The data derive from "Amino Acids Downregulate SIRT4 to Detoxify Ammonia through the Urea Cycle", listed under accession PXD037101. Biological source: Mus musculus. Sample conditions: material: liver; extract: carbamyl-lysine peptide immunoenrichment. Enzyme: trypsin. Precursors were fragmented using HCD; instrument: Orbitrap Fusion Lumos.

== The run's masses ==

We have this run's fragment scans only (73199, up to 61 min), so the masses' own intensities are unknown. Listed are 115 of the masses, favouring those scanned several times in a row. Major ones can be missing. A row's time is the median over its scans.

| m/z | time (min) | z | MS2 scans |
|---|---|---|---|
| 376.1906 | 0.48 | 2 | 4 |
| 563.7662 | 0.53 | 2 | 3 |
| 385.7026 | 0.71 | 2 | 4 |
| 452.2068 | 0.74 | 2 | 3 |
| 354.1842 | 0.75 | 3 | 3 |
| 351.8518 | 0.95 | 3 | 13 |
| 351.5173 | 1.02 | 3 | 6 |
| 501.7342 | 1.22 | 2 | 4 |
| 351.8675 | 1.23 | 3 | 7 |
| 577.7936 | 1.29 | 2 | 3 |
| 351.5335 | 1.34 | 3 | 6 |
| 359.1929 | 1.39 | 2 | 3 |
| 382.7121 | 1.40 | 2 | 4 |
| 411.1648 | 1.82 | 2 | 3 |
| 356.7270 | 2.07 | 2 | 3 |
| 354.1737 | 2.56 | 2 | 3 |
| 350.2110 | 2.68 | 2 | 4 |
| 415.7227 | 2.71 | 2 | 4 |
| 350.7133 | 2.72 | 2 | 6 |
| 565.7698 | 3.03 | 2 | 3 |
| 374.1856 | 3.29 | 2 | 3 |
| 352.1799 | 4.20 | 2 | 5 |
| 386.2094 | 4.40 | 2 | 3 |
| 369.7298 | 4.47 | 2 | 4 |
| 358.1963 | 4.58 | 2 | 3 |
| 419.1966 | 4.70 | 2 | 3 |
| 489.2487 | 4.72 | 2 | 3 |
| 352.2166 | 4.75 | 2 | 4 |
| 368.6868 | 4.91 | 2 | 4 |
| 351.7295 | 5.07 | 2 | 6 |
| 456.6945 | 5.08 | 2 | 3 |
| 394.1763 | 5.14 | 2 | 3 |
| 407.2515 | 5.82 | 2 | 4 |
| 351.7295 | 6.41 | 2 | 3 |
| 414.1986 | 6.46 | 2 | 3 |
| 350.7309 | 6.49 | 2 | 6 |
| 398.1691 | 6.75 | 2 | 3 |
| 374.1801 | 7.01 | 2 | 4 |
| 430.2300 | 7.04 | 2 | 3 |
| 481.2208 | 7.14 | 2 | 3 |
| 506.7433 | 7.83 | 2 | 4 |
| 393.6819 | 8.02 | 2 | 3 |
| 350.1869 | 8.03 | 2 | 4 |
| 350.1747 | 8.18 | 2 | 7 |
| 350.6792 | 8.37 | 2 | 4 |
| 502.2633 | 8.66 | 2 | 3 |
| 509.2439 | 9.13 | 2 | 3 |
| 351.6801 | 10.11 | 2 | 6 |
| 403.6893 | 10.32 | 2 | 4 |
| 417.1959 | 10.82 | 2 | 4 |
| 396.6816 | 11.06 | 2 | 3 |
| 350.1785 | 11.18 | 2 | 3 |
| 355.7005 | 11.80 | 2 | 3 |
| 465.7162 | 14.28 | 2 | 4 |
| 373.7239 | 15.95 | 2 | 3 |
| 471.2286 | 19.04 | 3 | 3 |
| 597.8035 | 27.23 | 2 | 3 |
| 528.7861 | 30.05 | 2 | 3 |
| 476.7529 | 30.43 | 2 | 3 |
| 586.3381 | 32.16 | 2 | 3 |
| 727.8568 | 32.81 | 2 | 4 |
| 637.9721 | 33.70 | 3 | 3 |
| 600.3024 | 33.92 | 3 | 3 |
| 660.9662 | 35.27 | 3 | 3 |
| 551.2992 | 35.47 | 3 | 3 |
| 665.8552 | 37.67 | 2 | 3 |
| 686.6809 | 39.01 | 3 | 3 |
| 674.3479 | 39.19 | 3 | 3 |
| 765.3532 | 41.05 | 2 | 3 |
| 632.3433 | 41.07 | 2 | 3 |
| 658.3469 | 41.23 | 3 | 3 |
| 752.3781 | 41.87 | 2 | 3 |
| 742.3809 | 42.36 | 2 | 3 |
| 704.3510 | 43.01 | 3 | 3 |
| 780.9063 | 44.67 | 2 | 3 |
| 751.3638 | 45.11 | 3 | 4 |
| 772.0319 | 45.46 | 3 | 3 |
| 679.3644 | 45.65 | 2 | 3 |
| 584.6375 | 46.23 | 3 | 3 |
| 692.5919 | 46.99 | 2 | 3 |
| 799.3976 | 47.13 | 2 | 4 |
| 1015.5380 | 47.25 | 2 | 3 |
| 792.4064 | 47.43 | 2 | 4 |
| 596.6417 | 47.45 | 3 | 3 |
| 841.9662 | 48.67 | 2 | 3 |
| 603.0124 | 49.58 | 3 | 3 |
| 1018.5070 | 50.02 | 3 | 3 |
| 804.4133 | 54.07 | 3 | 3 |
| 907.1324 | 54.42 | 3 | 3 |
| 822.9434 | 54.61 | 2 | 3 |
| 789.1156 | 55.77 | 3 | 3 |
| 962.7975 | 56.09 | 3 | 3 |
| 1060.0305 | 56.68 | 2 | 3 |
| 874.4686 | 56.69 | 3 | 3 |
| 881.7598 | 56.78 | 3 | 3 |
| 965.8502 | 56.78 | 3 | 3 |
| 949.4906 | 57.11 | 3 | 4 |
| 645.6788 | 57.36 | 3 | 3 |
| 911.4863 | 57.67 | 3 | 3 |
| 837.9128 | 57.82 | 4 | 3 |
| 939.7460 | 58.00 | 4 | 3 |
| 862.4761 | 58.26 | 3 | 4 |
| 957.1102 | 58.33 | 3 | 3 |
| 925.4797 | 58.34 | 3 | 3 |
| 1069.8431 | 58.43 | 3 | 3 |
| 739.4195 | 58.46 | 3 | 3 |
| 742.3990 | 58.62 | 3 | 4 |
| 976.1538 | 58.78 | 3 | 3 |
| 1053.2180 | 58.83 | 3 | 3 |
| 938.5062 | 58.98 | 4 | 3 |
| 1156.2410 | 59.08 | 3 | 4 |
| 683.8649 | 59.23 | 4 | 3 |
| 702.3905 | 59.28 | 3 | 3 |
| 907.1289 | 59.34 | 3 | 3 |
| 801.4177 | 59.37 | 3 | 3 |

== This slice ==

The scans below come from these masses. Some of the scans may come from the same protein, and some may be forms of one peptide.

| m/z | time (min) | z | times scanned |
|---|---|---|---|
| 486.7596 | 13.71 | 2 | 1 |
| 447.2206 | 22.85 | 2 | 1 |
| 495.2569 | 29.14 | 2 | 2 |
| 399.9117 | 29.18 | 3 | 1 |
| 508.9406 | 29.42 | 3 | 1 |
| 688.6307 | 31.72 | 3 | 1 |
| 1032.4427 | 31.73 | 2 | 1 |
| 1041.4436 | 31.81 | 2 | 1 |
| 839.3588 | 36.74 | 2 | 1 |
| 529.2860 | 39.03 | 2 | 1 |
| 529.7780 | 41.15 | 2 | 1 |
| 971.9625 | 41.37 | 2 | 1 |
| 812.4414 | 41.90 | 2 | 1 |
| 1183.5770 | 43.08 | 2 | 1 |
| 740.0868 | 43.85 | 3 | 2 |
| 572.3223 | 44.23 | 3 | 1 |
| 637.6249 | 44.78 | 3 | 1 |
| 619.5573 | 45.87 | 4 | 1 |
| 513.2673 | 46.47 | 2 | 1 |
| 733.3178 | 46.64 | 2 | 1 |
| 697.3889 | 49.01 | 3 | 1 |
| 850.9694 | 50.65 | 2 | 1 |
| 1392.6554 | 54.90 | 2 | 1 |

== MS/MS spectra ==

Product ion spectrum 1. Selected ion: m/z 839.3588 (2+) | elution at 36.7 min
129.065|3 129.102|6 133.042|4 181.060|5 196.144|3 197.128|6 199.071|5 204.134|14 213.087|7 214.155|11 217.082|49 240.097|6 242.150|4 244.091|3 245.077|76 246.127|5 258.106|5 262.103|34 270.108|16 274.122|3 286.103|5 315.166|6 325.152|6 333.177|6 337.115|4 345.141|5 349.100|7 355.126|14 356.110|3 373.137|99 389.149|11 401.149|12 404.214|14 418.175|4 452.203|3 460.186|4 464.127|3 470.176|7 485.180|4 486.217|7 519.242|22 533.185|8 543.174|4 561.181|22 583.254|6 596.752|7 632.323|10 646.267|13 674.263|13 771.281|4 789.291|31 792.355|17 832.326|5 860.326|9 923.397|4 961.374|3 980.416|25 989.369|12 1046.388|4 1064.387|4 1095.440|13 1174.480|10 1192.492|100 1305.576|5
Possible peptides:
1. DEQIPDGMC(cam)IDAEGK (prob. 0.99)
Source protein: Regucalcin (Rgn, Q64374)
Ion assignments:
m/z 129.102: y(1)-H2O
m/z 133.042: imm. C(cam)
m/z 204.134: y(2)
m/z 213.087: PD internal
m/z 214.155: QI-CO internal
m/z 217.082: a(2)
m/z 240.097: EQ-H2O internal
m/z 242.150: QI internal
m/z 245.077: b(2)
m/z 246.127: C(cam)I-CO internal
m/z 258.106: EQ internal
m/z 270.108: PDG internal
m/z 274.122: C(cam)I internal
m/z 315.166: y(3)-H2O
m/z 333.177: y(3)
m/z 345.141: a(3)
m/z 349.100: GMC(cam) internal
m/z 355.126: b(3)-H2O
m/z 356.110: b(3)-NH3
m/z 373.137: b(3)
m/z 389.149: C(cam)ID internal
m/z 401.149: PDGM internal
m/z 404.214: y(4)
m/z 460.186: C(cam)IDA internal
m/z 464.127: DGMC(cam) internal
m/z 486.217: b(4)
m/z 519.242: y(5)
m/z 561.181: PDGMC(cam) internal
m/z 596.752: y(11)++
m/z 632.323: y(6)
m/z 674.263: PDGMC(cam)I internal
m/z 792.355: y(7)
m/z 923.397: y(8)
m/z 980.416: y(9)
m/z 1046.388: b(9)
m/z 1095.440: y(10)
m/z 1174.480: y(11)-H2O
m/z 1192.492: y(11)
m/z 1305.576: y(12)

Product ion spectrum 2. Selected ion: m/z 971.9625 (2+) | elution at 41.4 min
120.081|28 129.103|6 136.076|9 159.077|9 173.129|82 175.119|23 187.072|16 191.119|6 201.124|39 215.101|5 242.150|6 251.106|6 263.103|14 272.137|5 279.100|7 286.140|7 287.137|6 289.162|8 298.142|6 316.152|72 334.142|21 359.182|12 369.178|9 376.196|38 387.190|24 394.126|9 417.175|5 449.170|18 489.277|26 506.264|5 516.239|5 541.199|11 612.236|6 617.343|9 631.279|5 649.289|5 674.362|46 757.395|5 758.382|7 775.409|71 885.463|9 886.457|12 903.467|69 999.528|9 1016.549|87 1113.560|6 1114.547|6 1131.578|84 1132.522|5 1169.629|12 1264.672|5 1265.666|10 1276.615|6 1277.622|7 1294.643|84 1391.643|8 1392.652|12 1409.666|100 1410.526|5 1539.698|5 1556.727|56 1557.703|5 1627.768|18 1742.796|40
Possible peptides:
1. TVDAFDYDLQTGQISNR (prob. 0.99)
Source protein: Regucalcin (Rgn, Q64374)
Ion assignments:
m/z 120.081: imm. F
m/z 136.076: imm. Y
m/z 159.077: TG internal
m/z 173.129: a(2)
m/z 175.119: y(1)
m/z 187.072: DA internal
m/z 201.124: b(2)
m/z 215.101: VD internal
m/z 242.150: LQ internal
m/z 251.106: DY-CO internal
m/z 263.103: FD internal
m/z 272.137: y(2)-NH3
m/z 279.100: DY internal
m/z 286.140: VDA internal
m/z 287.137: QTG internal
m/z 289.162: y(2)
m/z 298.142: b(3)-H2O
m/z 316.152: b(3)
m/z 334.142: DAF internal
m/z 369.178: b(4)-H2O
m/z 376.196: y(3)
m/z 387.190: b(4)
m/z 394.126: DYD internal
m/z 449.170: DAFD internal
m/z 489.277: y(4)
m/z 516.239: b(5)-H2O
m/z 617.343: y(5)
m/z 631.279: b(6)-H2O
m/z 649.289: b(6)
m/z 674.362: y(6)
m/z 757.395: y(7)-H2O
m/z 758.382: y(7)-NH3
m/z 775.409: y(7)
m/z 885.463: y(8)-H2O
m/z 903.467: y(8)
m/z 999.528: y(9)-NH3
m/z 1016.549: y(9)
m/z 1113.560: y(10)-H2O
m/z 1114.547: y(10)-NH3
m/z 1131.578: y(10)
m/z 1276.615: y(11)-H2O
m/z 1277.622: y(11)-NH3
m/z 1294.643: y(11)
m/z 1391.643: y(12)-H2O
m/z 1392.652: y(12)-NH3
m/z 1409.666: y(12)
m/z 1539.698: y(13)-NH3
m/z 1556.727: y(13)
m/z 1627.768: y(14)
m/z 1742.796: y(15)

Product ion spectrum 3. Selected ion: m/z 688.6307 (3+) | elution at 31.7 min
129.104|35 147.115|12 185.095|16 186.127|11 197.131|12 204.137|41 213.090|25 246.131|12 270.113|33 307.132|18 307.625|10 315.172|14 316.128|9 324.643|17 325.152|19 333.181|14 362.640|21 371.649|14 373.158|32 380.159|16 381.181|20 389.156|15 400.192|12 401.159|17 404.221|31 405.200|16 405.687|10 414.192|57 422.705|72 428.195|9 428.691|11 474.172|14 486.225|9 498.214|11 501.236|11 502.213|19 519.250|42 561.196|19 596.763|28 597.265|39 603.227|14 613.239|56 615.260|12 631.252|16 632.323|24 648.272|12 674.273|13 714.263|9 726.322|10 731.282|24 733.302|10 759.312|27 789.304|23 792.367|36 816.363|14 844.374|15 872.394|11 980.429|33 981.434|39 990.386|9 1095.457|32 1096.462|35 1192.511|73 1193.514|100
Possible peptides:
1. M(ox)EKD(-h2o)EQIPDGMC(cam)IDAEGK (prob. 0.40)
2. M(ox)E(-h2o)KDEQIPDGMC(cam)IDAEGK (prob. 0.30)
3. M(ox)EKDE(-h2o)QIPDGMC(cam)IDAEGK (prob. 0.15)
The doubt is over which residue is modified.
Source protein: Regucalcin (Rgn, Q64374)
Ion assignments, assuming the first:
m/z 129.104: y(1)-H2O
m/z 147.115: y(1)
m/z 186.127: y(2)-H2O
m/z 204.137: y(2)
m/z 213.090: b(2)-CH4SO
m/z 270.113: PDG internal
m/z 315.172: y(3)-H2O
m/z 316.128: b(5)++
m/z 333.181: y(3)
m/z 371.649: b(6)-NH3++
m/z 380.159: b(6)++
m/z 389.156: C(cam)ID internal
m/z 404.221: y(4)
m/z 428.195: b(7)-NH3++
m/z 501.236: y(5)-H2O
m/z 502.213: y(5)-NH3
m/z 519.250: y(5)
m/z 596.763: y(11)++
m/z 597.265: y(11)++ isotope
m/z 613.239: b(5)-H2O
m/z 631.252: b(5)
m/z 632.323: y(6)
m/z 674.273: PDGMC(cam)I internal
m/z 759.312: b(6)
m/z 792.367: y(7)
m/z 872.394: b(7)
m/z 980.429: y(9)
m/z 981.434: y(9) isotope
m/z 1095.457: y(10)
m/z 1096.462: y(10) isotope
m/z 1192.511: y(11)
m/z 1193.514: y(11) isotope

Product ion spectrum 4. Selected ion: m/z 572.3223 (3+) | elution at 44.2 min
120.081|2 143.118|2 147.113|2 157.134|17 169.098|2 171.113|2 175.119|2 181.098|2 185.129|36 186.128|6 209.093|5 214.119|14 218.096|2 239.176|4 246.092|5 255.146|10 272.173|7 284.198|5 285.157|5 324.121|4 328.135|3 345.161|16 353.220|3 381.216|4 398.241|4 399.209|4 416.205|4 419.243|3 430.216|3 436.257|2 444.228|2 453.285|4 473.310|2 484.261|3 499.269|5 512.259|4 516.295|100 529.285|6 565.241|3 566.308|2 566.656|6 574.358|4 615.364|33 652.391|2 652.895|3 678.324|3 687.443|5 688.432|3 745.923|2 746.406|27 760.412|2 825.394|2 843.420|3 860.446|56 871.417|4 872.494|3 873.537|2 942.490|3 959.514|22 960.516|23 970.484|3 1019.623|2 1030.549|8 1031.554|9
Possible peptides:
1. QPDAGNIFK(cam)ITGLGVK (prob. 0.40)
Source protein: Regucalcin (Rgn, Q64374), if the peptide is right
Ion assignments:
m/z 120.081: imm. F
m/z 147.113: y(1)
m/z 209.093: b(2)-NH3
m/z 324.121: b(3)-NH3
m/z 473.310: y(5)
m/z 565.241: b(6)-H2O
m/z 574.358: y(6)
m/z 615.364: y(11)-NH3++
m/z 652.391: y(12)++
m/z 652.895: y(12)++ isotope
m/z 678.324: b(7)-H2O
m/z 687.443: y(7)
m/z 825.394: b(8)-H2O
m/z 1019.623: y(9)

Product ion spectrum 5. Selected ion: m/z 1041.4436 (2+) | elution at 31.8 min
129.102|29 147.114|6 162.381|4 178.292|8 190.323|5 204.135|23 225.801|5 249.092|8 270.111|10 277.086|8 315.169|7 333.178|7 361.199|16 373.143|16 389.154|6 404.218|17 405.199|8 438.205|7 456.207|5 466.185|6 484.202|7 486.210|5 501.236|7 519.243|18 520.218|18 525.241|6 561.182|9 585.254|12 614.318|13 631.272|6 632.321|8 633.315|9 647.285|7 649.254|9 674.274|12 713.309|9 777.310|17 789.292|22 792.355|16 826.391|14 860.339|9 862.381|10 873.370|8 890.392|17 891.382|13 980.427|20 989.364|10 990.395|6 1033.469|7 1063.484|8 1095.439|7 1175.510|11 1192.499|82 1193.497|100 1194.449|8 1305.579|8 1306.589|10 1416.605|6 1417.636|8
Against scan 1, the neutral mass is about 404.17 Da heavier. Recurring here: scan 1's y(4), y(5), y(6), y(7), y(9), y(10), y(11) and y(12). Moved by the same mass: that scan's b(2) to 649.254 (b(5) here), b(3) to 777.310 (b(6) here), b(4) to 890.392 (b(7) here).
Possible peptides:
1. M(ox)EKDEQIPDGMC(cam)IDAEGK (prob. 0.99)
Source protein: Regucalcin (Rgn, Q64374)
Ion assignments:
m/z 129.102: y(1)-H2O
m/z 147.114: y(1)
m/z 204.135: y(2)
m/z 249.092: a(2)
m/z 270.111: PDG internal
m/z 277.086: b(2)
m/z 315.169: y(3)-H2O
m/z 333.178: y(3)
m/z 404.218: y(4)
m/z 456.207: b(4)-CH4SO
m/z 501.236: y(5)-H2O
m/z 519.243: y(5)
m/z 561.182: PDGMC(cam) internal
m/z 585.254: b(5)-CH4SO
m/z 614.318: y(6)-H2O
m/z 632.321: y(6)
m/z 649.254: b(5)
m/z 713.309: b(6)-CH4SO
m/z 777.310: b(6)
m/z 792.355: y(7)
m/z 826.391: b(7)-CH4SO
m/z 873.370: b(7)-NH3
m/z 890.392: b(7)
m/z 980.427: y(9)
m/z 1095.439: y(10)
m/z 1192.499: y(11)
m/z 1193.497: y(11) isotope
m/z 1305.579: y(12)
m/z 1306.589: y(12) isotope
m/z 1416.605: y(13)-NH3

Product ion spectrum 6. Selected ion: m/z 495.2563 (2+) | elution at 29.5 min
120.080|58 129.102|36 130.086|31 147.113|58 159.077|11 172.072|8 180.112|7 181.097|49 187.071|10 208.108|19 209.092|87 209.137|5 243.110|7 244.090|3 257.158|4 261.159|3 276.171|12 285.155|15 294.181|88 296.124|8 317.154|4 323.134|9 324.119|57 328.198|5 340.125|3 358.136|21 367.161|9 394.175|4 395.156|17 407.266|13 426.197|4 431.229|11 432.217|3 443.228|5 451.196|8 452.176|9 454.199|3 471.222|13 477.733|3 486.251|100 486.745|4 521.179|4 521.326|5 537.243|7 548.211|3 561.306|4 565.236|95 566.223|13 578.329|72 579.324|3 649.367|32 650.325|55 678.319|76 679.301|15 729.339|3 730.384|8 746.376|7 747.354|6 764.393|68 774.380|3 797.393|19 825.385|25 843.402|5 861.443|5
Possible peptides:
1. QPDAGNIFK (prob. 0.99)
Source protein: Regucalcin (Rgn, Q64374)
Ion assignments:
m/z 120.080: imm. F
m/z 129.102: y(1)-H2O
m/z 130.086: y(1)-NH3
m/z 147.113: y(1)
m/z 159.077: DA-CO internal
m/z 172.072: GN internal
m/z 187.071: DA internal
m/z 208.108: b(2)-H2O
m/z 209.092: b(2)-NH3
m/z 243.110: AGN internal
m/z 244.090: DAG internal
m/z 261.159: y(4)++
m/z 276.171: y(2)-H2O
m/z 285.155: GNI internal
m/z 294.181: y(2)
m/z 323.134: b(3)-H2O
m/z 324.119: b(3)-NH3
m/z 358.136: DAGN internal
m/z 394.175: b(4)-H2O
m/z 395.156: b(4)-NH3
m/z 407.266: y(3)
m/z 431.229: y(8)++
m/z 451.196: b(5)-H2O
m/z 452.176: b(5)-NH3
m/z 486.251: prec-H2O++
m/z 486.745: prec-NH3++
m/z 561.306: y(5)-NH3
m/z 565.236: b(6)-H2O
m/z 566.223: b(6)-NH3
m/z 578.329: y(5)
m/z 649.367: y(6)
m/z 678.319: b(7)-H2O
m/z 679.301: b(7)-NH3
m/z 746.376: y(7)-H2O
m/z 764.393: y(7)
m/z 825.385: b(8)-H2O
m/z 843.402: b(8)
m/z 861.443: y(8)

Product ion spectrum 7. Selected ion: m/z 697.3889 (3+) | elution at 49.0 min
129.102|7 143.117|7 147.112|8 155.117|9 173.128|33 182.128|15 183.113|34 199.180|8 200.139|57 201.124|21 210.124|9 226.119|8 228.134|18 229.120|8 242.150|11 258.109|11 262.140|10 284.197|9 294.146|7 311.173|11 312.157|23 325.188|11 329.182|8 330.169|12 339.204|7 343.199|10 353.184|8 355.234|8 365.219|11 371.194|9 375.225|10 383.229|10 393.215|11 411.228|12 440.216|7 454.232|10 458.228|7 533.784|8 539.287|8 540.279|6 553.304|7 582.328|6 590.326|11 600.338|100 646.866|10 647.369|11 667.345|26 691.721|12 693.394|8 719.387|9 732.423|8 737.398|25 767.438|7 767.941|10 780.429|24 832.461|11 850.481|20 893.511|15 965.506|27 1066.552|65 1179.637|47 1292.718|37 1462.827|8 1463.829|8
Possible peptides:
1. QVTVEAGILLTDLHPQLDK (prob. 0.99)
Source protein: L-gulonolactone oxidase (Gulo, P58710)
Ion assignments:
m/z 129.102: y(1)-H2O
m/z 147.112: y(1)
m/z 173.128: VT-CO internal
m/z 183.113: VT-H2O internal
m/z 200.139: a(2)
m/z 201.124: VT internal
m/z 210.124: b(2)-H2O
m/z 226.119: PQ internal
m/z 228.134: b(2)
m/z 229.120: VE internal
m/z 242.150: QL internal
m/z 258.109: EAG internal
m/z 262.140: y(2)
m/z 284.197: GIL internal
m/z 311.173: b(3)-H2O
m/z 312.157: b(3)-NH3
m/z 329.182: b(3)
m/z 330.169: TVE internal
m/z 339.204: PQL internal
m/z 355.234: AGIL internal
m/z 371.194: EAGI internal
m/z 375.225: y(3)
m/z 411.228: b(4)-NH3
m/z 454.232: PQLD internal
m/z 533.784: y(9)++
m/z 539.287: b(5)-H2O
m/z 582.328: y(5)-H2O
m/z 590.326: y(10)++
m/z 600.338: y(5)
m/z 646.866: y(11)++
m/z 647.369: y(11)++ isotope
m/z 667.345: b(7)-H2O
m/z 691.721: prec-NH3+++
m/z 719.387: y(6)-H2O
m/z 737.398: y(6)
m/z 767.438: y(14)++
m/z 767.941: y(14)++ isotope
m/z 780.429: b(8)-H2O
m/z 832.461: y(7)-H2O
m/z 850.481: y(7)
m/z 893.511: b(9)-H2O
m/z 965.506: y(8)
m/z 1066.552: y(9)
m/z 1179.637: y(10)
m/z 1292.718: y(11)
m/z 1462.827: y(13)
m/z 1463.829: y(13) isotope

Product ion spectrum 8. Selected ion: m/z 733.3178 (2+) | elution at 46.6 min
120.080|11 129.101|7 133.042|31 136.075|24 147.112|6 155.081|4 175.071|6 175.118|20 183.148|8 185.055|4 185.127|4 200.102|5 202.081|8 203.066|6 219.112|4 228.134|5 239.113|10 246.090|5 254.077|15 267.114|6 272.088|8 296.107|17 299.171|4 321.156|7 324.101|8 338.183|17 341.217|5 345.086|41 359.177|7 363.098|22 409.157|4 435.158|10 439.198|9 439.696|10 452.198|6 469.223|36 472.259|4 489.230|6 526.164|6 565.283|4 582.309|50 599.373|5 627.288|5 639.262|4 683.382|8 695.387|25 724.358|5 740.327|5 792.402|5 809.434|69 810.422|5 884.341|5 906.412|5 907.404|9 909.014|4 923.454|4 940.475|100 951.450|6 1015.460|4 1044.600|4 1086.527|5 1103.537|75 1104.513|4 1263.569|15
Possible peptides:
1. DSC(cam)YMNIIMYR (prob. 0.99)
Source protein: L-gulonolactone oxidase (Gulo, P58710)
Ion assignments:
m/z 133.042: imm. C(cam)
m/z 136.075: imm. Y
m/z 175.071: a(2)
m/z 175.118: y(1)
m/z 185.055: b(2)-H2O
m/z 203.066: b(2)
m/z 228.134: NI internal
m/z 246.090: MN internal
m/z 296.107: C(cam)Y-CO internal
m/z 321.156: y(2)-NH3
m/z 324.101: C(cam)Y internal
m/z 338.183: y(2)
m/z 341.217: NII internal
m/z 345.086: b(3)-H2O
m/z 359.177: MNI internal
m/z 363.098: b(3)
m/z 409.157: YMN internal
m/z 452.198: y(3)-NH3
m/z 469.223: y(3)
m/z 472.259: MNII internal
m/z 526.164: b(4)
m/z 565.283: y(4)-NH3
m/z 582.309: y(4)
m/z 695.387: y(5)
m/z 792.402: y(6)-NH3
m/z 809.434: y(6)
m/z 884.341: b(7)
m/z 923.454: y(7)-NH3
m/z 940.475: y(7)
m/z 1086.527: y(8)-NH3
m/z 1103.537: y(8)
m/z 1263.569: y(9)

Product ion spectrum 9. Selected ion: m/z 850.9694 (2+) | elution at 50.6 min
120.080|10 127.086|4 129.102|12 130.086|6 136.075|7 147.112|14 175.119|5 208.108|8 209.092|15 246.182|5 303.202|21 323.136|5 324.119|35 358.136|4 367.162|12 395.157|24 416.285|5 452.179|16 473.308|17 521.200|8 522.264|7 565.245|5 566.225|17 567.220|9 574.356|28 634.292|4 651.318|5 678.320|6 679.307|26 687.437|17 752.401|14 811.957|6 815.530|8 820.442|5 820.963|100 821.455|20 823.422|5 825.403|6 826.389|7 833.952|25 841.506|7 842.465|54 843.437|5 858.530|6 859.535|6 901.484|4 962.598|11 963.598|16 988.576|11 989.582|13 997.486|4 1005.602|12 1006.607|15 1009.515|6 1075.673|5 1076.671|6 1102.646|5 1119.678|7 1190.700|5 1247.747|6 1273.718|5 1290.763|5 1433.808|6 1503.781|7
Possible peptides:
1. QPDAGNIFK(carb)ITGLGVK (prob. 0.90)
Source protein: Regucalcin (Rgn, Q64374)
Ion assignments:
m/z 120.080: imm. F
m/z 129.102: y(1)-H2O
m/z 130.086: y(1)-NH3
m/z 147.112: y(1)
m/z 208.108: b(2)-H2O
m/z 209.092: b(2)-NH3
m/z 246.182: y(2)
m/z 303.202: y(3)
m/z 323.136: b(3)-H2O
m/z 324.119: b(3)-NH3
m/z 358.136: DAGN internal
m/z 395.157: b(4)-NH3
m/z 416.285: y(4)
m/z 452.179: b(5)-NH3
m/z 473.308: y(5)
m/z 565.245: b(6)-H2O
m/z 566.225: b(6)-NH3
m/z 574.356: y(6)
m/z 678.320: b(7)-H2O
m/z 679.307: b(7)-NH3
m/z 687.437: y(7)
m/z 841.506: y(8)-NH3
m/z 842.465: prec-NH3++
m/z 858.530: y(8)
m/z 859.535: y(8) isotope
m/z 988.576: y(9)-NH3
m/z 989.582: y(9)-NH3 isotope
m/z 997.486: b(9)-NH3
m/z 1005.602: y(9)
m/z 1006.607: y(9) isotope

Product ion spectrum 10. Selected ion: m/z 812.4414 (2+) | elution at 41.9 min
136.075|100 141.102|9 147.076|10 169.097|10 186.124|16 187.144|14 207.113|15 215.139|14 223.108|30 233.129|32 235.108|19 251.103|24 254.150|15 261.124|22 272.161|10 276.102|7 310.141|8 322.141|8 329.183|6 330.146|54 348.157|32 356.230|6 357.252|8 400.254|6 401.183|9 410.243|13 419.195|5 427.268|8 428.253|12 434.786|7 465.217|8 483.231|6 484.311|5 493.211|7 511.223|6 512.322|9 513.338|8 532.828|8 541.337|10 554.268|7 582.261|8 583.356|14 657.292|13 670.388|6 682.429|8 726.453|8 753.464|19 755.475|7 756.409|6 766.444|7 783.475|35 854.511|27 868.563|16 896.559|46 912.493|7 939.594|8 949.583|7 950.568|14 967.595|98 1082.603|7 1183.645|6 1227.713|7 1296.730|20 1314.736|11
Possible peptides:
1. ITGLGVK(cam)GIAPYSYAG (prob. 0.90)
Source protein: Regucalcin (Rgn, Q64374)
Ion assignments:
m/z 136.075: imm. Y
m/z 141.102: AP-CO internal
m/z 147.076: y(2)
m/z 169.097: AP internal
m/z 187.144: a(2)
m/z 207.113: YA-CO internal
m/z 215.139: b(2)
m/z 223.108: YS-CO internal
m/z 233.129: PY-CO internal
m/z 235.108: YA internal
m/z 251.103: YS internal
m/z 254.150: b(3)-H2O
m/z 261.124: PY internal
m/z 272.161: b(3)
m/z 310.141: y(3)
m/z 322.141: SYA internal
m/z 329.183: TGLG internal
m/z 330.146: PYS-H2O internal
m/z 348.157: PYS internal
m/z 356.230: K(cam)GI internal
m/z 419.195: APYS internal
m/z 427.268: K(cam)GIA internal
m/z 511.223: PYSY internal
m/z 513.338: a(6)
m/z 532.828: b(11)++
m/z 541.337: b(6)
m/z 582.261: PYSYA internal
m/z 657.292: y(6)
m/z 726.453: b(7)
m/z 755.475: a(8)
m/z 766.444: b(8)-NH3
m/z 783.475: b(8)
m/z 868.563: a(9)
m/z 896.559: b(9)
m/z 949.583: b(10)-H2O
m/z 950.568: b(10)-NH3
m/z 967.595: b(10)
m/z 1227.713: b(12)
m/z 1296.730: b(13)-H2O
m/z 1314.736: b(13)

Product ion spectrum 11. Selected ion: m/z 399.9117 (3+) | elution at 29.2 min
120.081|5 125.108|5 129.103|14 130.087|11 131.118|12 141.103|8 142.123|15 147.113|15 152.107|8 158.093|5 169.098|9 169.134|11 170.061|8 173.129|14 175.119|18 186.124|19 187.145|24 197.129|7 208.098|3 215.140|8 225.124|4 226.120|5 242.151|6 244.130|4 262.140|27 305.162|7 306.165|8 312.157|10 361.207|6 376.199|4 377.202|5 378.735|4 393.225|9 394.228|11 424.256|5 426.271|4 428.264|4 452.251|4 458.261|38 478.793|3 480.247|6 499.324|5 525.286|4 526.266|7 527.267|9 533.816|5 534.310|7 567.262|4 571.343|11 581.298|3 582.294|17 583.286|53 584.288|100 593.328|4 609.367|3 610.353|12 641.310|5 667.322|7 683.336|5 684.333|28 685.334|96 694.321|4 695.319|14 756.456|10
Possible peptides:
1. LQTVK(cam)LPVDK (prob. 0.90)
Source protein: Regucalcin (Rgn, Q64374)
Ion assignments:
m/z 129.103: y(1)-H2O
m/z 130.087: y(1)-NH3
m/z 147.113: y(1)
m/z 225.124: b(2)-NH3
m/z 242.151: b(2)
m/z 244.130: y(2)-H2O
m/z 262.140: y(2)
m/z 312.157: PVD internal
m/z 361.207: y(3)
m/z 378.735: y(6)++
m/z 424.256: b(4)-H2O
m/z 428.264: y(7)++
m/z 458.261: y(4)
m/z 478.793: y(8)++
m/z 499.324: TVK(cam)L internal
m/z 533.816: y(9)-H2O++
m/z 534.310: y(9)-NH3++
m/z 571.343: y(5)
m/z 609.367: b(5)-H2O
m/z 610.353: b(5)-NH3
m/z 756.456: y(6)

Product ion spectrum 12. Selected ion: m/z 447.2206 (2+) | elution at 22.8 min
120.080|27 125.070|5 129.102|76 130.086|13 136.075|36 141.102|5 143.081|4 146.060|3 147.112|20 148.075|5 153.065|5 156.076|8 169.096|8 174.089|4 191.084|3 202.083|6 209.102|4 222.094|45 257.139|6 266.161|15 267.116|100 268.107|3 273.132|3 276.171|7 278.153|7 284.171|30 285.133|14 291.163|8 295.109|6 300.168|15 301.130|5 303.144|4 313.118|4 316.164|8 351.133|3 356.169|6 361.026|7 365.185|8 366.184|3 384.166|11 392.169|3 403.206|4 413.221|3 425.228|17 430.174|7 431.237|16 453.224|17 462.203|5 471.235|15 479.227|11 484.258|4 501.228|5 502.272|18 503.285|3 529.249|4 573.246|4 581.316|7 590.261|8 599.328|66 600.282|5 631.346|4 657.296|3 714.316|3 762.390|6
Possible peptides:
1. MYPAFHK (prob. 0.99)
Source protein: L-gulonolactone oxidase (Gulo, P58710)
Ion assignments:
m/z 120.080: imm. F
m/z 129.102: y(1)-H2O
m/z 130.086: y(1)-NH3
m/z 136.075: imm. Y
m/z 141.102: PA-CO internal
m/z 147.112: y(1)
m/z 169.096: PA internal
m/z 257.139: FH-CO internal
m/z 266.161: y(2)-H2O
m/z 267.116: a(2)
m/z 284.171: y(2)
m/z 285.133: FH internal
m/z 295.109: b(2)
m/z 300.168: y(5)++
m/z 316.164: PAF internal
m/z 356.169: AFH internal
m/z 392.169: b(3)
m/z 431.237: y(3)
m/z 453.224: PAFH internal
m/z 479.227: YPAF internal
m/z 502.272: y(4)
m/z 599.328: y(5)
m/z 762.390: y(6)

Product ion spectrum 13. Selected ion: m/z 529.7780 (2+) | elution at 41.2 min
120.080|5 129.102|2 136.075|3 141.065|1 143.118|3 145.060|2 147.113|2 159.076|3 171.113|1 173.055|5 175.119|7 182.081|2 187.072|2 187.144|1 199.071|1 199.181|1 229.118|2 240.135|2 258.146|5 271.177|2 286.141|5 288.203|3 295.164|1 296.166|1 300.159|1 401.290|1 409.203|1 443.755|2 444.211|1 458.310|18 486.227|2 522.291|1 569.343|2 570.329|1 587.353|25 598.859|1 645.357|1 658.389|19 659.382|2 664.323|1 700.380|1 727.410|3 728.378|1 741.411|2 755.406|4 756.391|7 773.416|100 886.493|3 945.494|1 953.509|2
Possible peptides:
1. DGLN(deam)AEGLLR (prob. 0.99)
Source protein: Regucalcin (Rgn, Q64374)
Ion assignments:
m/z 143.118: GL-CO internal
m/z 145.060: a(2)
m/z 159.076: N(deam)A-CO internal
m/z 171.113: GL internal
m/z 173.055: b(2)
m/z 175.119: y(1)
m/z 187.072: N(deam)A internal
m/z 229.118: LN(deam) internal
m/z 258.146: a(3)
m/z 271.177: y(2)-NH3
m/z 286.141: b(3)
m/z 288.203: y(2)
m/z 401.290: y(3)
m/z 443.755: y(8)++
m/z 458.310: y(4)
m/z 569.343: y(5)-H2O
m/z 570.329: y(5)-NH3
m/z 587.353: y(5)
m/z 658.389: y(6)
m/z 755.406: y(7)-H2O
m/z 756.391: y(7)-NH3
m/z 773.416: y(7)
m/z 886.493: y(8)

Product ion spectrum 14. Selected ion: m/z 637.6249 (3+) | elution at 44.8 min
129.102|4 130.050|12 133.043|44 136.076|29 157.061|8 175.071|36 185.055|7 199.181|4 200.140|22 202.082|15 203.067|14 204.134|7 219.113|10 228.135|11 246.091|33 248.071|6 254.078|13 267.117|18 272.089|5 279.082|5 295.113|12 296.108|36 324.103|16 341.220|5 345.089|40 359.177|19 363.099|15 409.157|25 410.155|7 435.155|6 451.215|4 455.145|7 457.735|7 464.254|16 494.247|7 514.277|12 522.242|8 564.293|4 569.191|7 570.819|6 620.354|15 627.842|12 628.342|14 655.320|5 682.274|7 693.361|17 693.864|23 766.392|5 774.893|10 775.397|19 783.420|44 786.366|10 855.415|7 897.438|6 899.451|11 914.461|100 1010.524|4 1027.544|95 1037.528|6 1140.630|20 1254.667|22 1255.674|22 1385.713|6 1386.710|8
Compared with scan 8, the neutral mass is about 445.23 Da heavier. The peaks in common include that scan's b(2) and b(3). Moved by the same mass: scan 8's y(1) to 620.354 (y(5) here), y(2) to 783.420 (y(6) here), y(3) to 914.461 (y(7) here), y(4) to 1027.544 (y(8) here), y(5) to 1140.630 (y(9) here).
Possible peptides:
1. DSC(cam)YMNIIMYRPYGK (prob. 0.99)
Source protein: L-gulonolactone oxidase (Gulo, P58710)
Ion assignments:
m/z 129.102: y(1)-H2O
m/z 133.043: imm. C(cam)
m/z 136.076: imm. Y
m/z 175.071: a(2)
m/z 185.055: b(2)-H2O
m/z 200.140: NI-CO internal
m/z 203.067: b(2)
m/z 204.134: y(2)
m/z 228.135: NI internal
m/z 246.091: MN internal
m/z 248.071: SC(cam) internal
m/z 267.117: YM-CO internal
m/z 295.113: YM internal
m/z 296.108: C(cam)Y-CO internal
m/z 324.103: C(cam)Y internal
m/z 341.220: NII internal
m/z 345.089: b(3)-H2O
m/z 359.177: MNI internal
m/z 363.099: b(3)
m/z 409.157: YMN internal
m/z 451.215: MYR internal
m/z 455.145: C(cam)YM internal
m/z 457.735: y(7)++
m/z 464.254: y(4)
m/z 514.277: y(8)++
m/z 522.242: YMNI internal
m/z 569.191: C(cam)YMN internal
m/z 570.819: y(9)++
m/z 620.354: y(5)
m/z 627.842: y(10)++
m/z 628.342: y(10)++ isotope
m/z 693.361: y(11)++
m/z 693.864: y(11)++ isotope
m/z 766.392: y(6)-NH3
m/z 774.893: y(12)++
m/z 775.397: y(12)++ isotope
m/z 783.420: y(6)
m/z 897.438: y(7)-NH3
m/z 914.461: y(7)
m/z 1010.524: y(8)-NH3
m/z 1027.544: y(8)
m/z 1140.630: y(9)
m/z 1254.667: y(10)
m/z 1255.674: y(10) isotope
m/z 1385.713: y(11)
m/z 1386.710: y(11) isotope

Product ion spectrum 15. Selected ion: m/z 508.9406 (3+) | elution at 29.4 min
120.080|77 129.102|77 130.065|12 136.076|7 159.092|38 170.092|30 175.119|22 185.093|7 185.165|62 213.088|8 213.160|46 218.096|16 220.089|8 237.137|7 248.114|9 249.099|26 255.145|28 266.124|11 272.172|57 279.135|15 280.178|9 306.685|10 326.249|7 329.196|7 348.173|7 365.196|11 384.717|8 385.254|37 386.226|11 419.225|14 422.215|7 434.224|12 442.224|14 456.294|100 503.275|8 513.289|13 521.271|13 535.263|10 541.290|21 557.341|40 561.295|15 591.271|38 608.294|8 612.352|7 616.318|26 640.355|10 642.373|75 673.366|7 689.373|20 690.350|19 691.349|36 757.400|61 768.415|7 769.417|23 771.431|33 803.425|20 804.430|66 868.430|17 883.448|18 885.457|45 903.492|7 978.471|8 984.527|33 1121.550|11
Possible peptides:
1. FKQHVQDWAIPR (prob. 0.99)
Source protein: L-gulonolactone oxidase (Gulo, P58710)
Ion assignments:
m/z 120.080: imm. F
m/z 159.092: imm. W
m/z 175.119: y(1)
m/z 237.137: HV internal
m/z 255.145: y(2)-NH3
m/z 266.124: QH internal
m/z 272.172: y(2)
m/z 365.196: QHV internal
m/z 385.254: y(3)
m/z 434.224: y(7)-H2O++
m/z 442.224: b(7)++
m/z 456.294: y(4)
m/z 535.263: b(8)++
m/z 541.290: b(4)
m/z 561.295: y(9)++
m/z 616.318: y(10)-H2O++
m/z 640.355: b(5)
m/z 642.373: y(5)
m/z 689.373: y(11)++
m/z 757.400: y(6)
m/z 768.415: b(6)
m/z 868.430: y(7)-NH3
m/z 883.448: b(7)
m/z 885.457: y(7)
m/z 984.527: y(8)

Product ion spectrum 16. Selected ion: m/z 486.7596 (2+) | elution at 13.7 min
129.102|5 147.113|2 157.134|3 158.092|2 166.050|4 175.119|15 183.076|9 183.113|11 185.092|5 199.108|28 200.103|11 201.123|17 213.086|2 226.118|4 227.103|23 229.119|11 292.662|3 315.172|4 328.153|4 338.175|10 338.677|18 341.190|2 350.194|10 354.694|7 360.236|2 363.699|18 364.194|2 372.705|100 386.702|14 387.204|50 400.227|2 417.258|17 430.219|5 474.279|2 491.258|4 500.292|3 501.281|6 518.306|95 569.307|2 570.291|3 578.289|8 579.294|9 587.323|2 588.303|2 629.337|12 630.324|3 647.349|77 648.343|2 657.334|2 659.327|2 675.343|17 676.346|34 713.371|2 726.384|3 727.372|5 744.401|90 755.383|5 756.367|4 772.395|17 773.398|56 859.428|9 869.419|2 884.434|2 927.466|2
Possible peptides:
1. LDPETGK(cam)R (prob. 0.90)
Source protein: Regucalcin (Rgn, Q64374)
Ion assignments:
m/z 158.092: y(1)-NH3
m/z 175.119: y(1)
m/z 185.092: DP-CO internal
m/z 199.108: PE-CO internal
m/z 201.123: a(2)
m/z 213.086: DP internal
m/z 227.103: PE internal
m/z 229.119: b(2)
m/z 315.172: y(5)-H2O++
m/z 328.153: PET internal
m/z 360.236: y(2)
m/z 363.699: y(6)-H2O++
m/z 364.194: y(6)-NH3++
m/z 372.705: y(6)++
m/z 400.227: y(3)-NH3
m/z 417.258: y(3)
m/z 430.219: y(7)++
m/z 500.292: y(4)-H2O
m/z 501.281: y(4)-NH3
m/z 518.306: y(4)
m/z 570.291: PETGK(cam) internal
m/z 629.337: y(5)-H2O
m/z 630.324: y(5)-NH3
m/z 647.349: y(5)
m/z 726.384: y(6)-H2O
m/z 727.372: y(6)-NH3
m/z 744.401: y(6)
m/z 859.428: y(7)

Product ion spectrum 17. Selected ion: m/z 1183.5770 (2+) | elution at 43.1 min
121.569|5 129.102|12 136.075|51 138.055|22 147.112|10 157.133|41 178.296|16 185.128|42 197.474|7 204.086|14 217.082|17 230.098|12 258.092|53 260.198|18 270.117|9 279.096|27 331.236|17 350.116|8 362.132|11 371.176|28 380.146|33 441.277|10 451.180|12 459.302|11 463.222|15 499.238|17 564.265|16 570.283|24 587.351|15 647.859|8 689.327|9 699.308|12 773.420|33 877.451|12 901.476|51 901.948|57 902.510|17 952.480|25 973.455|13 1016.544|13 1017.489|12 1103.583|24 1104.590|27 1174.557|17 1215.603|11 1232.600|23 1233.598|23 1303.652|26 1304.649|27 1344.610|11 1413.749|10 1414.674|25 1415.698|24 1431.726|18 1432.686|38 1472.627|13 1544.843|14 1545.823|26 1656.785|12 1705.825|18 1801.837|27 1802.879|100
Possible peptides: unassigned

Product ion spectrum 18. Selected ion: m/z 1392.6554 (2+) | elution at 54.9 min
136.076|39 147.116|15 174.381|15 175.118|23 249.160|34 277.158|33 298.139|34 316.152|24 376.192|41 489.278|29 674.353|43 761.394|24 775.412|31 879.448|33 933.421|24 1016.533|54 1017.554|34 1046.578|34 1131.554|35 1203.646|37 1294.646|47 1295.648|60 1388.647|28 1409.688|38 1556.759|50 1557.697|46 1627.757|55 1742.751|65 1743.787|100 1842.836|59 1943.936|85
Compared with scan 2, the neutral mass is about 841.39 Da heavier. Shared peaks include that scan's y(6), y(7), y(9), y(10), y(11), y(12), y(13) and y(14).
Possible peptides:
1. YIDSLSYTVDAFDYDLQTGQISNR (prob. 0.99)
Source protein: Regucalcin (Rgn, Q64374)
Ion assignments:
m/z 136.076: imm. Y
m/z 175.118: y(1)
m/z 249.160: a(2)
m/z 277.158: b(2)
m/z 298.139: IDS-H2O internal
m/z 316.152: IDS internal
m/z 376.192: y(3)
m/z 489.278: y(4)
m/z 674.353: y(6)
m/z 775.412: y(7)
m/z 1016.533: y(9)
m/z 1131.554: y(10)
m/z 1294.646: y(11)
m/z 1295.648: y(11) isotope
m/z 1409.688: y(12)
m/z 1556.759: y(13)
m/z 1627.757: y(14)

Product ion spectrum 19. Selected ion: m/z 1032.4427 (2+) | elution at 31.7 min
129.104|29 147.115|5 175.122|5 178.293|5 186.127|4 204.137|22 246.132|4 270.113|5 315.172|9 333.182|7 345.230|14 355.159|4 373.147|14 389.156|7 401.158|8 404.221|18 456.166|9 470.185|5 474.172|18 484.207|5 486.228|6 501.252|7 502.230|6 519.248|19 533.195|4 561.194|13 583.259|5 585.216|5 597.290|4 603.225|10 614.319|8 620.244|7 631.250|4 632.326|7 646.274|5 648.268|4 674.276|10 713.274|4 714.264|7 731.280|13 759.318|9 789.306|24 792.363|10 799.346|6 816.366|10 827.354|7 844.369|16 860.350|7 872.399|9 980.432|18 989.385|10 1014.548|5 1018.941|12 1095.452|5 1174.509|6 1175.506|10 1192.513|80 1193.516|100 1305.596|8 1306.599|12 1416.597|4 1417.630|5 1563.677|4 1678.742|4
Possible peptides:
1. M(ox)EKD(-h2o)EQIPDGMC(cam)IDAEGK (prob. 0.35)
2. M(ox)E(-h2o)KDEQIPDGMC(cam)IDAEGK (prob. 0.30)
3. M(ox)EKDE(-h2o)QIPDGMC(cam)IDAEGK (prob. 0.25)
The doubt is over which residue is modified.
Source protein: Regucalcin (Rgn, Q64374)
Ion assignments, assuming the first:
m/z 129.104: y(1)-H2O
m/z 147.115: y(1)
m/z 186.127: y(2)-H2O
m/z 204.137: y(2)
m/z 270.113: PDG internal
m/z 315.172: y(3)-H2O
m/z 333.182: y(3)
m/z 389.156: C(cam)ID internal
m/z 404.221: y(4)
m/z 484.207: EKD(-h2o)E internal
m/z 519.248: y(5)
m/z 614.319: y(6)-H2O
m/z 631.250: b(5)
m/z 632.326: y(6)
m/z 674.276: PDGMC(cam)I internal
m/z 759.318: b(6)
m/z 792.363: y(7)
m/z 872.399: b(7)
m/z 980.432: y(9)
m/z 1095.452: y(10)
m/z 1174.509: y(11)-H2O
m/z 1192.513: y(11)
m/z 1193.516: y(11) isotope
m/z 1305.596: y(12)
m/z 1306.599: y(12) isotope

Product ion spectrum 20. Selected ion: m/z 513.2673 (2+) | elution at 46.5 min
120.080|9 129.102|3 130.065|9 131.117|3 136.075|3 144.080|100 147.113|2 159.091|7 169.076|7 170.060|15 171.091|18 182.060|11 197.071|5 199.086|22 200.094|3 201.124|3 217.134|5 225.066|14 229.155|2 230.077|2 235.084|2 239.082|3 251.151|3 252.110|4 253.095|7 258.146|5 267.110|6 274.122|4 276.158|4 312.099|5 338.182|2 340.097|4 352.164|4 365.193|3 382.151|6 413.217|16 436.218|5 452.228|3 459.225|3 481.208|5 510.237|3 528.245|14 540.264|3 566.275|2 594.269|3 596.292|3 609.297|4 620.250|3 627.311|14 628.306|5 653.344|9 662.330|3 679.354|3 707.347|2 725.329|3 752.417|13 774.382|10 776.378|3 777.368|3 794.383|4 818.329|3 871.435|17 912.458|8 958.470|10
Possible peptides:
1. IC(cam)VLSFMR (prob. 0.90)
Source protein: Solute carrier family 22 member 27 (Slc22a27, Q76M72)
Ion assignments:
m/z 120.080: imm. F
m/z 274.122: b(2)
m/z 540.264: y(4)
m/z 653.344: y(5)
m/z 752.417: y(6)
m/z 912.458: y(7)

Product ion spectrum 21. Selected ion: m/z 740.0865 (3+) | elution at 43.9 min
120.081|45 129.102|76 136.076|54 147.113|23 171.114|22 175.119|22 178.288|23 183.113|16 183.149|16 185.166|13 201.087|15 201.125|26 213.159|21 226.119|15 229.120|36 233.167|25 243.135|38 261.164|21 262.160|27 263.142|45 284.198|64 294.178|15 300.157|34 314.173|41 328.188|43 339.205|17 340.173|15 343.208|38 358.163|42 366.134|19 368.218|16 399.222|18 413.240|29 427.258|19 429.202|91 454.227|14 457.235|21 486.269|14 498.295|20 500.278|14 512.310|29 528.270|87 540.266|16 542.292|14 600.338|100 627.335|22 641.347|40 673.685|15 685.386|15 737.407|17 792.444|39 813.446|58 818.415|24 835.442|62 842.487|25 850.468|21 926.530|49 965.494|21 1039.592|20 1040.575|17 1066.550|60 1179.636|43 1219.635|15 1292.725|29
Compared with scan 7, this peptide measures about 128.09 Da heavier. Shared peaks include that scan's y(1), y(5), y(6), y(7), y(8), y(9), y(10) and y(11).
Possible peptides:
1. KQVTVEAGILLTDLHPQLDK (prob. 0.99)
Source protein: L-gulonolactone oxidase (Gulo, P58710)
Ion assignments:
m/z 129.102: y(1)-H2O
m/z 147.113: y(1)
m/z 243.135: y(4)-H2O++
m/z 284.198: GIL internal
m/z 300.157: VEA internal
m/z 339.205: b(3)-NH3
m/z 454.227: PQLD internal
m/z 600.338: y(5)
m/z 685.386: b(6)
m/z 737.407: y(6)
m/z 813.446: b(8)
m/z 850.468: y(7)
m/z 926.530: b(9)
m/z 965.494: y(8)
m/z 1066.550: y(9)
m/z 1179.636: y(10)
m/z 1292.725: y(11)

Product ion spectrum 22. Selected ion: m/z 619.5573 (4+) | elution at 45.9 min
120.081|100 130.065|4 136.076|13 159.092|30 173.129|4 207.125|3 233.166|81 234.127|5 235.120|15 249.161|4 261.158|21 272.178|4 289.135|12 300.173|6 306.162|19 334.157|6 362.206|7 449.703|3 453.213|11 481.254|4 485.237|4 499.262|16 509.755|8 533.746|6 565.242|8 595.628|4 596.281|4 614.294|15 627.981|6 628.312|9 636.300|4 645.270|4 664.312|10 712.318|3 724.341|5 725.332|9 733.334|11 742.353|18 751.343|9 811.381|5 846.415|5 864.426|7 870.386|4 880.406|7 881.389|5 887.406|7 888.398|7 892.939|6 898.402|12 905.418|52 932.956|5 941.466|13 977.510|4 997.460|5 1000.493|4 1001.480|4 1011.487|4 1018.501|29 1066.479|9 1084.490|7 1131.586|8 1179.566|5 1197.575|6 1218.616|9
Possible peptides:
1. FLWFPHSENVSIIYQDHTNK (prob. 0.99)
Source protein: L-gulonolactone oxidase (Gulo, P58710)
Ion assignments:
m/z 120.081: imm. F
m/z 136.076: imm. Y
m/z 159.092: imm. W
m/z 207.125: PH-CO internal
m/z 233.166: a(2)
m/z 235.120: PH internal
m/z 261.158: b(2)
m/z 272.178: LW-CO internal
m/z 300.173: LW internal
m/z 306.162: WF-CO internal
m/z 334.157: WF internal
m/z 362.206: y(3)
m/z 453.213: y(7)++
m/z 481.254: y(4)-H2O
m/z 499.262: y(4)
m/z 509.755: y(8)++
m/z 565.242: PHSEN internal
m/z 595.628: y(15)+++
m/z 596.281: y(5)-H2O
m/z 614.294: y(5)
m/z 627.981: y(16)+++
m/z 628.312: y(16)+++ isotope
m/z 664.312: b(11)-NH3++
m/z 724.341: y(6)-H2O
m/z 725.332: y(6)-NH3
m/z 742.353: y(6)
m/z 887.406: y(7)-H2O
m/z 888.398: y(7)-NH3
m/z 892.939: y(15)++
m/z 905.418: y(7)
m/z 932.956: y(16)-NH3++
m/z 941.466: y(16)++
m/z 1000.493: y(8)-H2O
m/z 1001.480: y(8)-NH3
m/z 1018.501: y(8)
m/z 1131.586: y(9)
m/z 1218.616: y(10)

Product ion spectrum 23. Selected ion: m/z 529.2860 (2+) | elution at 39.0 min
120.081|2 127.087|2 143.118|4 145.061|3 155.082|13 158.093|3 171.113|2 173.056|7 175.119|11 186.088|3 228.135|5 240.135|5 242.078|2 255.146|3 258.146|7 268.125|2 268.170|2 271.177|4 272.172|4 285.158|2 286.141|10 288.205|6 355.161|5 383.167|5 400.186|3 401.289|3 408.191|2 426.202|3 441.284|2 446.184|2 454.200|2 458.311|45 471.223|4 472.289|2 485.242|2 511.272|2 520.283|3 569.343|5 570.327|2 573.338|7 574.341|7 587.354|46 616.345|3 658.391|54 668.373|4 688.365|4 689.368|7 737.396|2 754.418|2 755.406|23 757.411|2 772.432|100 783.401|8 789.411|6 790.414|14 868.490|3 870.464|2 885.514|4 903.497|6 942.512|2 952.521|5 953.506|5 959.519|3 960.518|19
Against scan 13, the neutral mass is about 0.98 Da lighter. Shared peaks include that scan's b(2), b(3), y(1), y(2), y(3), y(4), y(5) and y(6). Shifted by that mass: that scan's y(7) to 772.432, y(8) to 885.514.
Possible peptides:
1. DGLNAEGLLR (prob. 0.99)
Source protein: Regucalcin (Rgn, Q64374)
Ion assignments:
m/z 143.118: GL-CO internal
m/z 145.061: a(2)
m/z 158.093: y(1)-NH3
m/z 171.113: GL internal
m/z 173.056: b(2)
m/z 175.119: y(1)
m/z 186.088: NA internal
m/z 228.135: LN internal
m/z 258.146: a(3)
m/z 271.177: y(2)-NH3
m/z 285.158: GLN internal
m/z 286.141: b(3)
m/z 288.205: y(2)
m/z 400.186: b(4)
m/z 401.289: y(3)
m/z 441.284: y(4)-NH3
m/z 454.200: b(5)-NH3
m/z 458.311: y(4)
m/z 471.223: b(5)
m/z 520.283: prec-H2O++
m/z 569.343: y(5)-H2O
m/z 570.327: y(5)-NH3
m/z 587.354: y(5)
m/z 658.391: y(6)
m/z 754.418: y(7)-H2O
m/z 755.406: y(7)-NH3
m/z 772.432: y(7)
m/z 868.490: y(8)-NH3
m/z 885.514: y(8)

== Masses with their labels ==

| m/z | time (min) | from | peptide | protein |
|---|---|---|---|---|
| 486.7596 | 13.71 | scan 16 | LDPETGK(cam)R | Rgn |
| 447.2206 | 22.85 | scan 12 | MYPAFHK | Gulo |
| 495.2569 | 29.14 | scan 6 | QPDAGNIFK | Rgn |
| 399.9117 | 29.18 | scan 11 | LQTVK(cam)LPVDK | Rgn |
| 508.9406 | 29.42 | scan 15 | FKQHVQDWAIPR | Gulo |
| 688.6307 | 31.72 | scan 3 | M(ox)EKD(-h2o)EQIPDGMC(cam)IDAEGK (site uncertain) | Rgn |
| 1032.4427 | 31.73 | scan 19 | M(ox)EKD(-h2o)EQIPDGMC(cam)IDAEGK (site uncertain) | Rgn |
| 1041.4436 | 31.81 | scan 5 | M(ox)EKDEQIPDGMC(cam)IDAEGK | Rgn |
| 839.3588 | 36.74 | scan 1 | DEQIPDGMC(cam)IDAEGK | Rgn |
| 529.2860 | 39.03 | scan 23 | DGLNAEGLLR | Rgn |
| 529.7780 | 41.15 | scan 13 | DGLN(deam)AEGLLR | Rgn |
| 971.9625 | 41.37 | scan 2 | TVDAFDYDLQTGQISNR | Rgn |
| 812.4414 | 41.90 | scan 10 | ITGLGVK(cam)GIAPYSYAG | Rgn |
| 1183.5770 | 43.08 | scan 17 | unknown | - |
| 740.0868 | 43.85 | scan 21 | KQVTVEAGILLTDLHPQLDK | Gulo |
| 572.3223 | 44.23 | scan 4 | QPDAGNIFK(cam)ITGLGVK (only a guess) | Rgn, if the peptide is right |
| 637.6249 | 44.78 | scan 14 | DSC(cam)YMNIIMYRPYGK | Gulo |
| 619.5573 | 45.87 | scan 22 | FLWFPHSENVSIIYQDHTNK | Gulo |
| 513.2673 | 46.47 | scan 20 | IC(cam)VLSFMR | Slc22a27 |
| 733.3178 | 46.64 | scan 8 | DSC(cam)YMNIIMYR | Gulo |
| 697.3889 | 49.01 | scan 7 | QVTVEAGILLTDLHPQLDK | Gulo |
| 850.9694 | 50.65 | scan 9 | QPDAGNIFK(carb)ITGLGVK | Rgn |
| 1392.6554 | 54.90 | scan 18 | YIDSLSYTVDAFDYDLQTGQISNR | Rgn |

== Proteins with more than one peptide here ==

- Scans 1, 2, 3, 5, 6, 9, 10, 11, 13, 16, 18, 19 and 23: 10 peptides of Regucalcin (Rgn, Q64374). These scans cover residues 167-190, 196-213, 227-244 and 265-299 of its 299 residues. Scan 4 may belong here too.
- Scans 7, 8, 12, 14, 15, 21 and 22: 7 peptides of L-gulonolactone oxidase (Gulo, P58710). These scans cover residues 83-102, 218-237, 302-313, 358-372 and 410-416 of its 440 residues.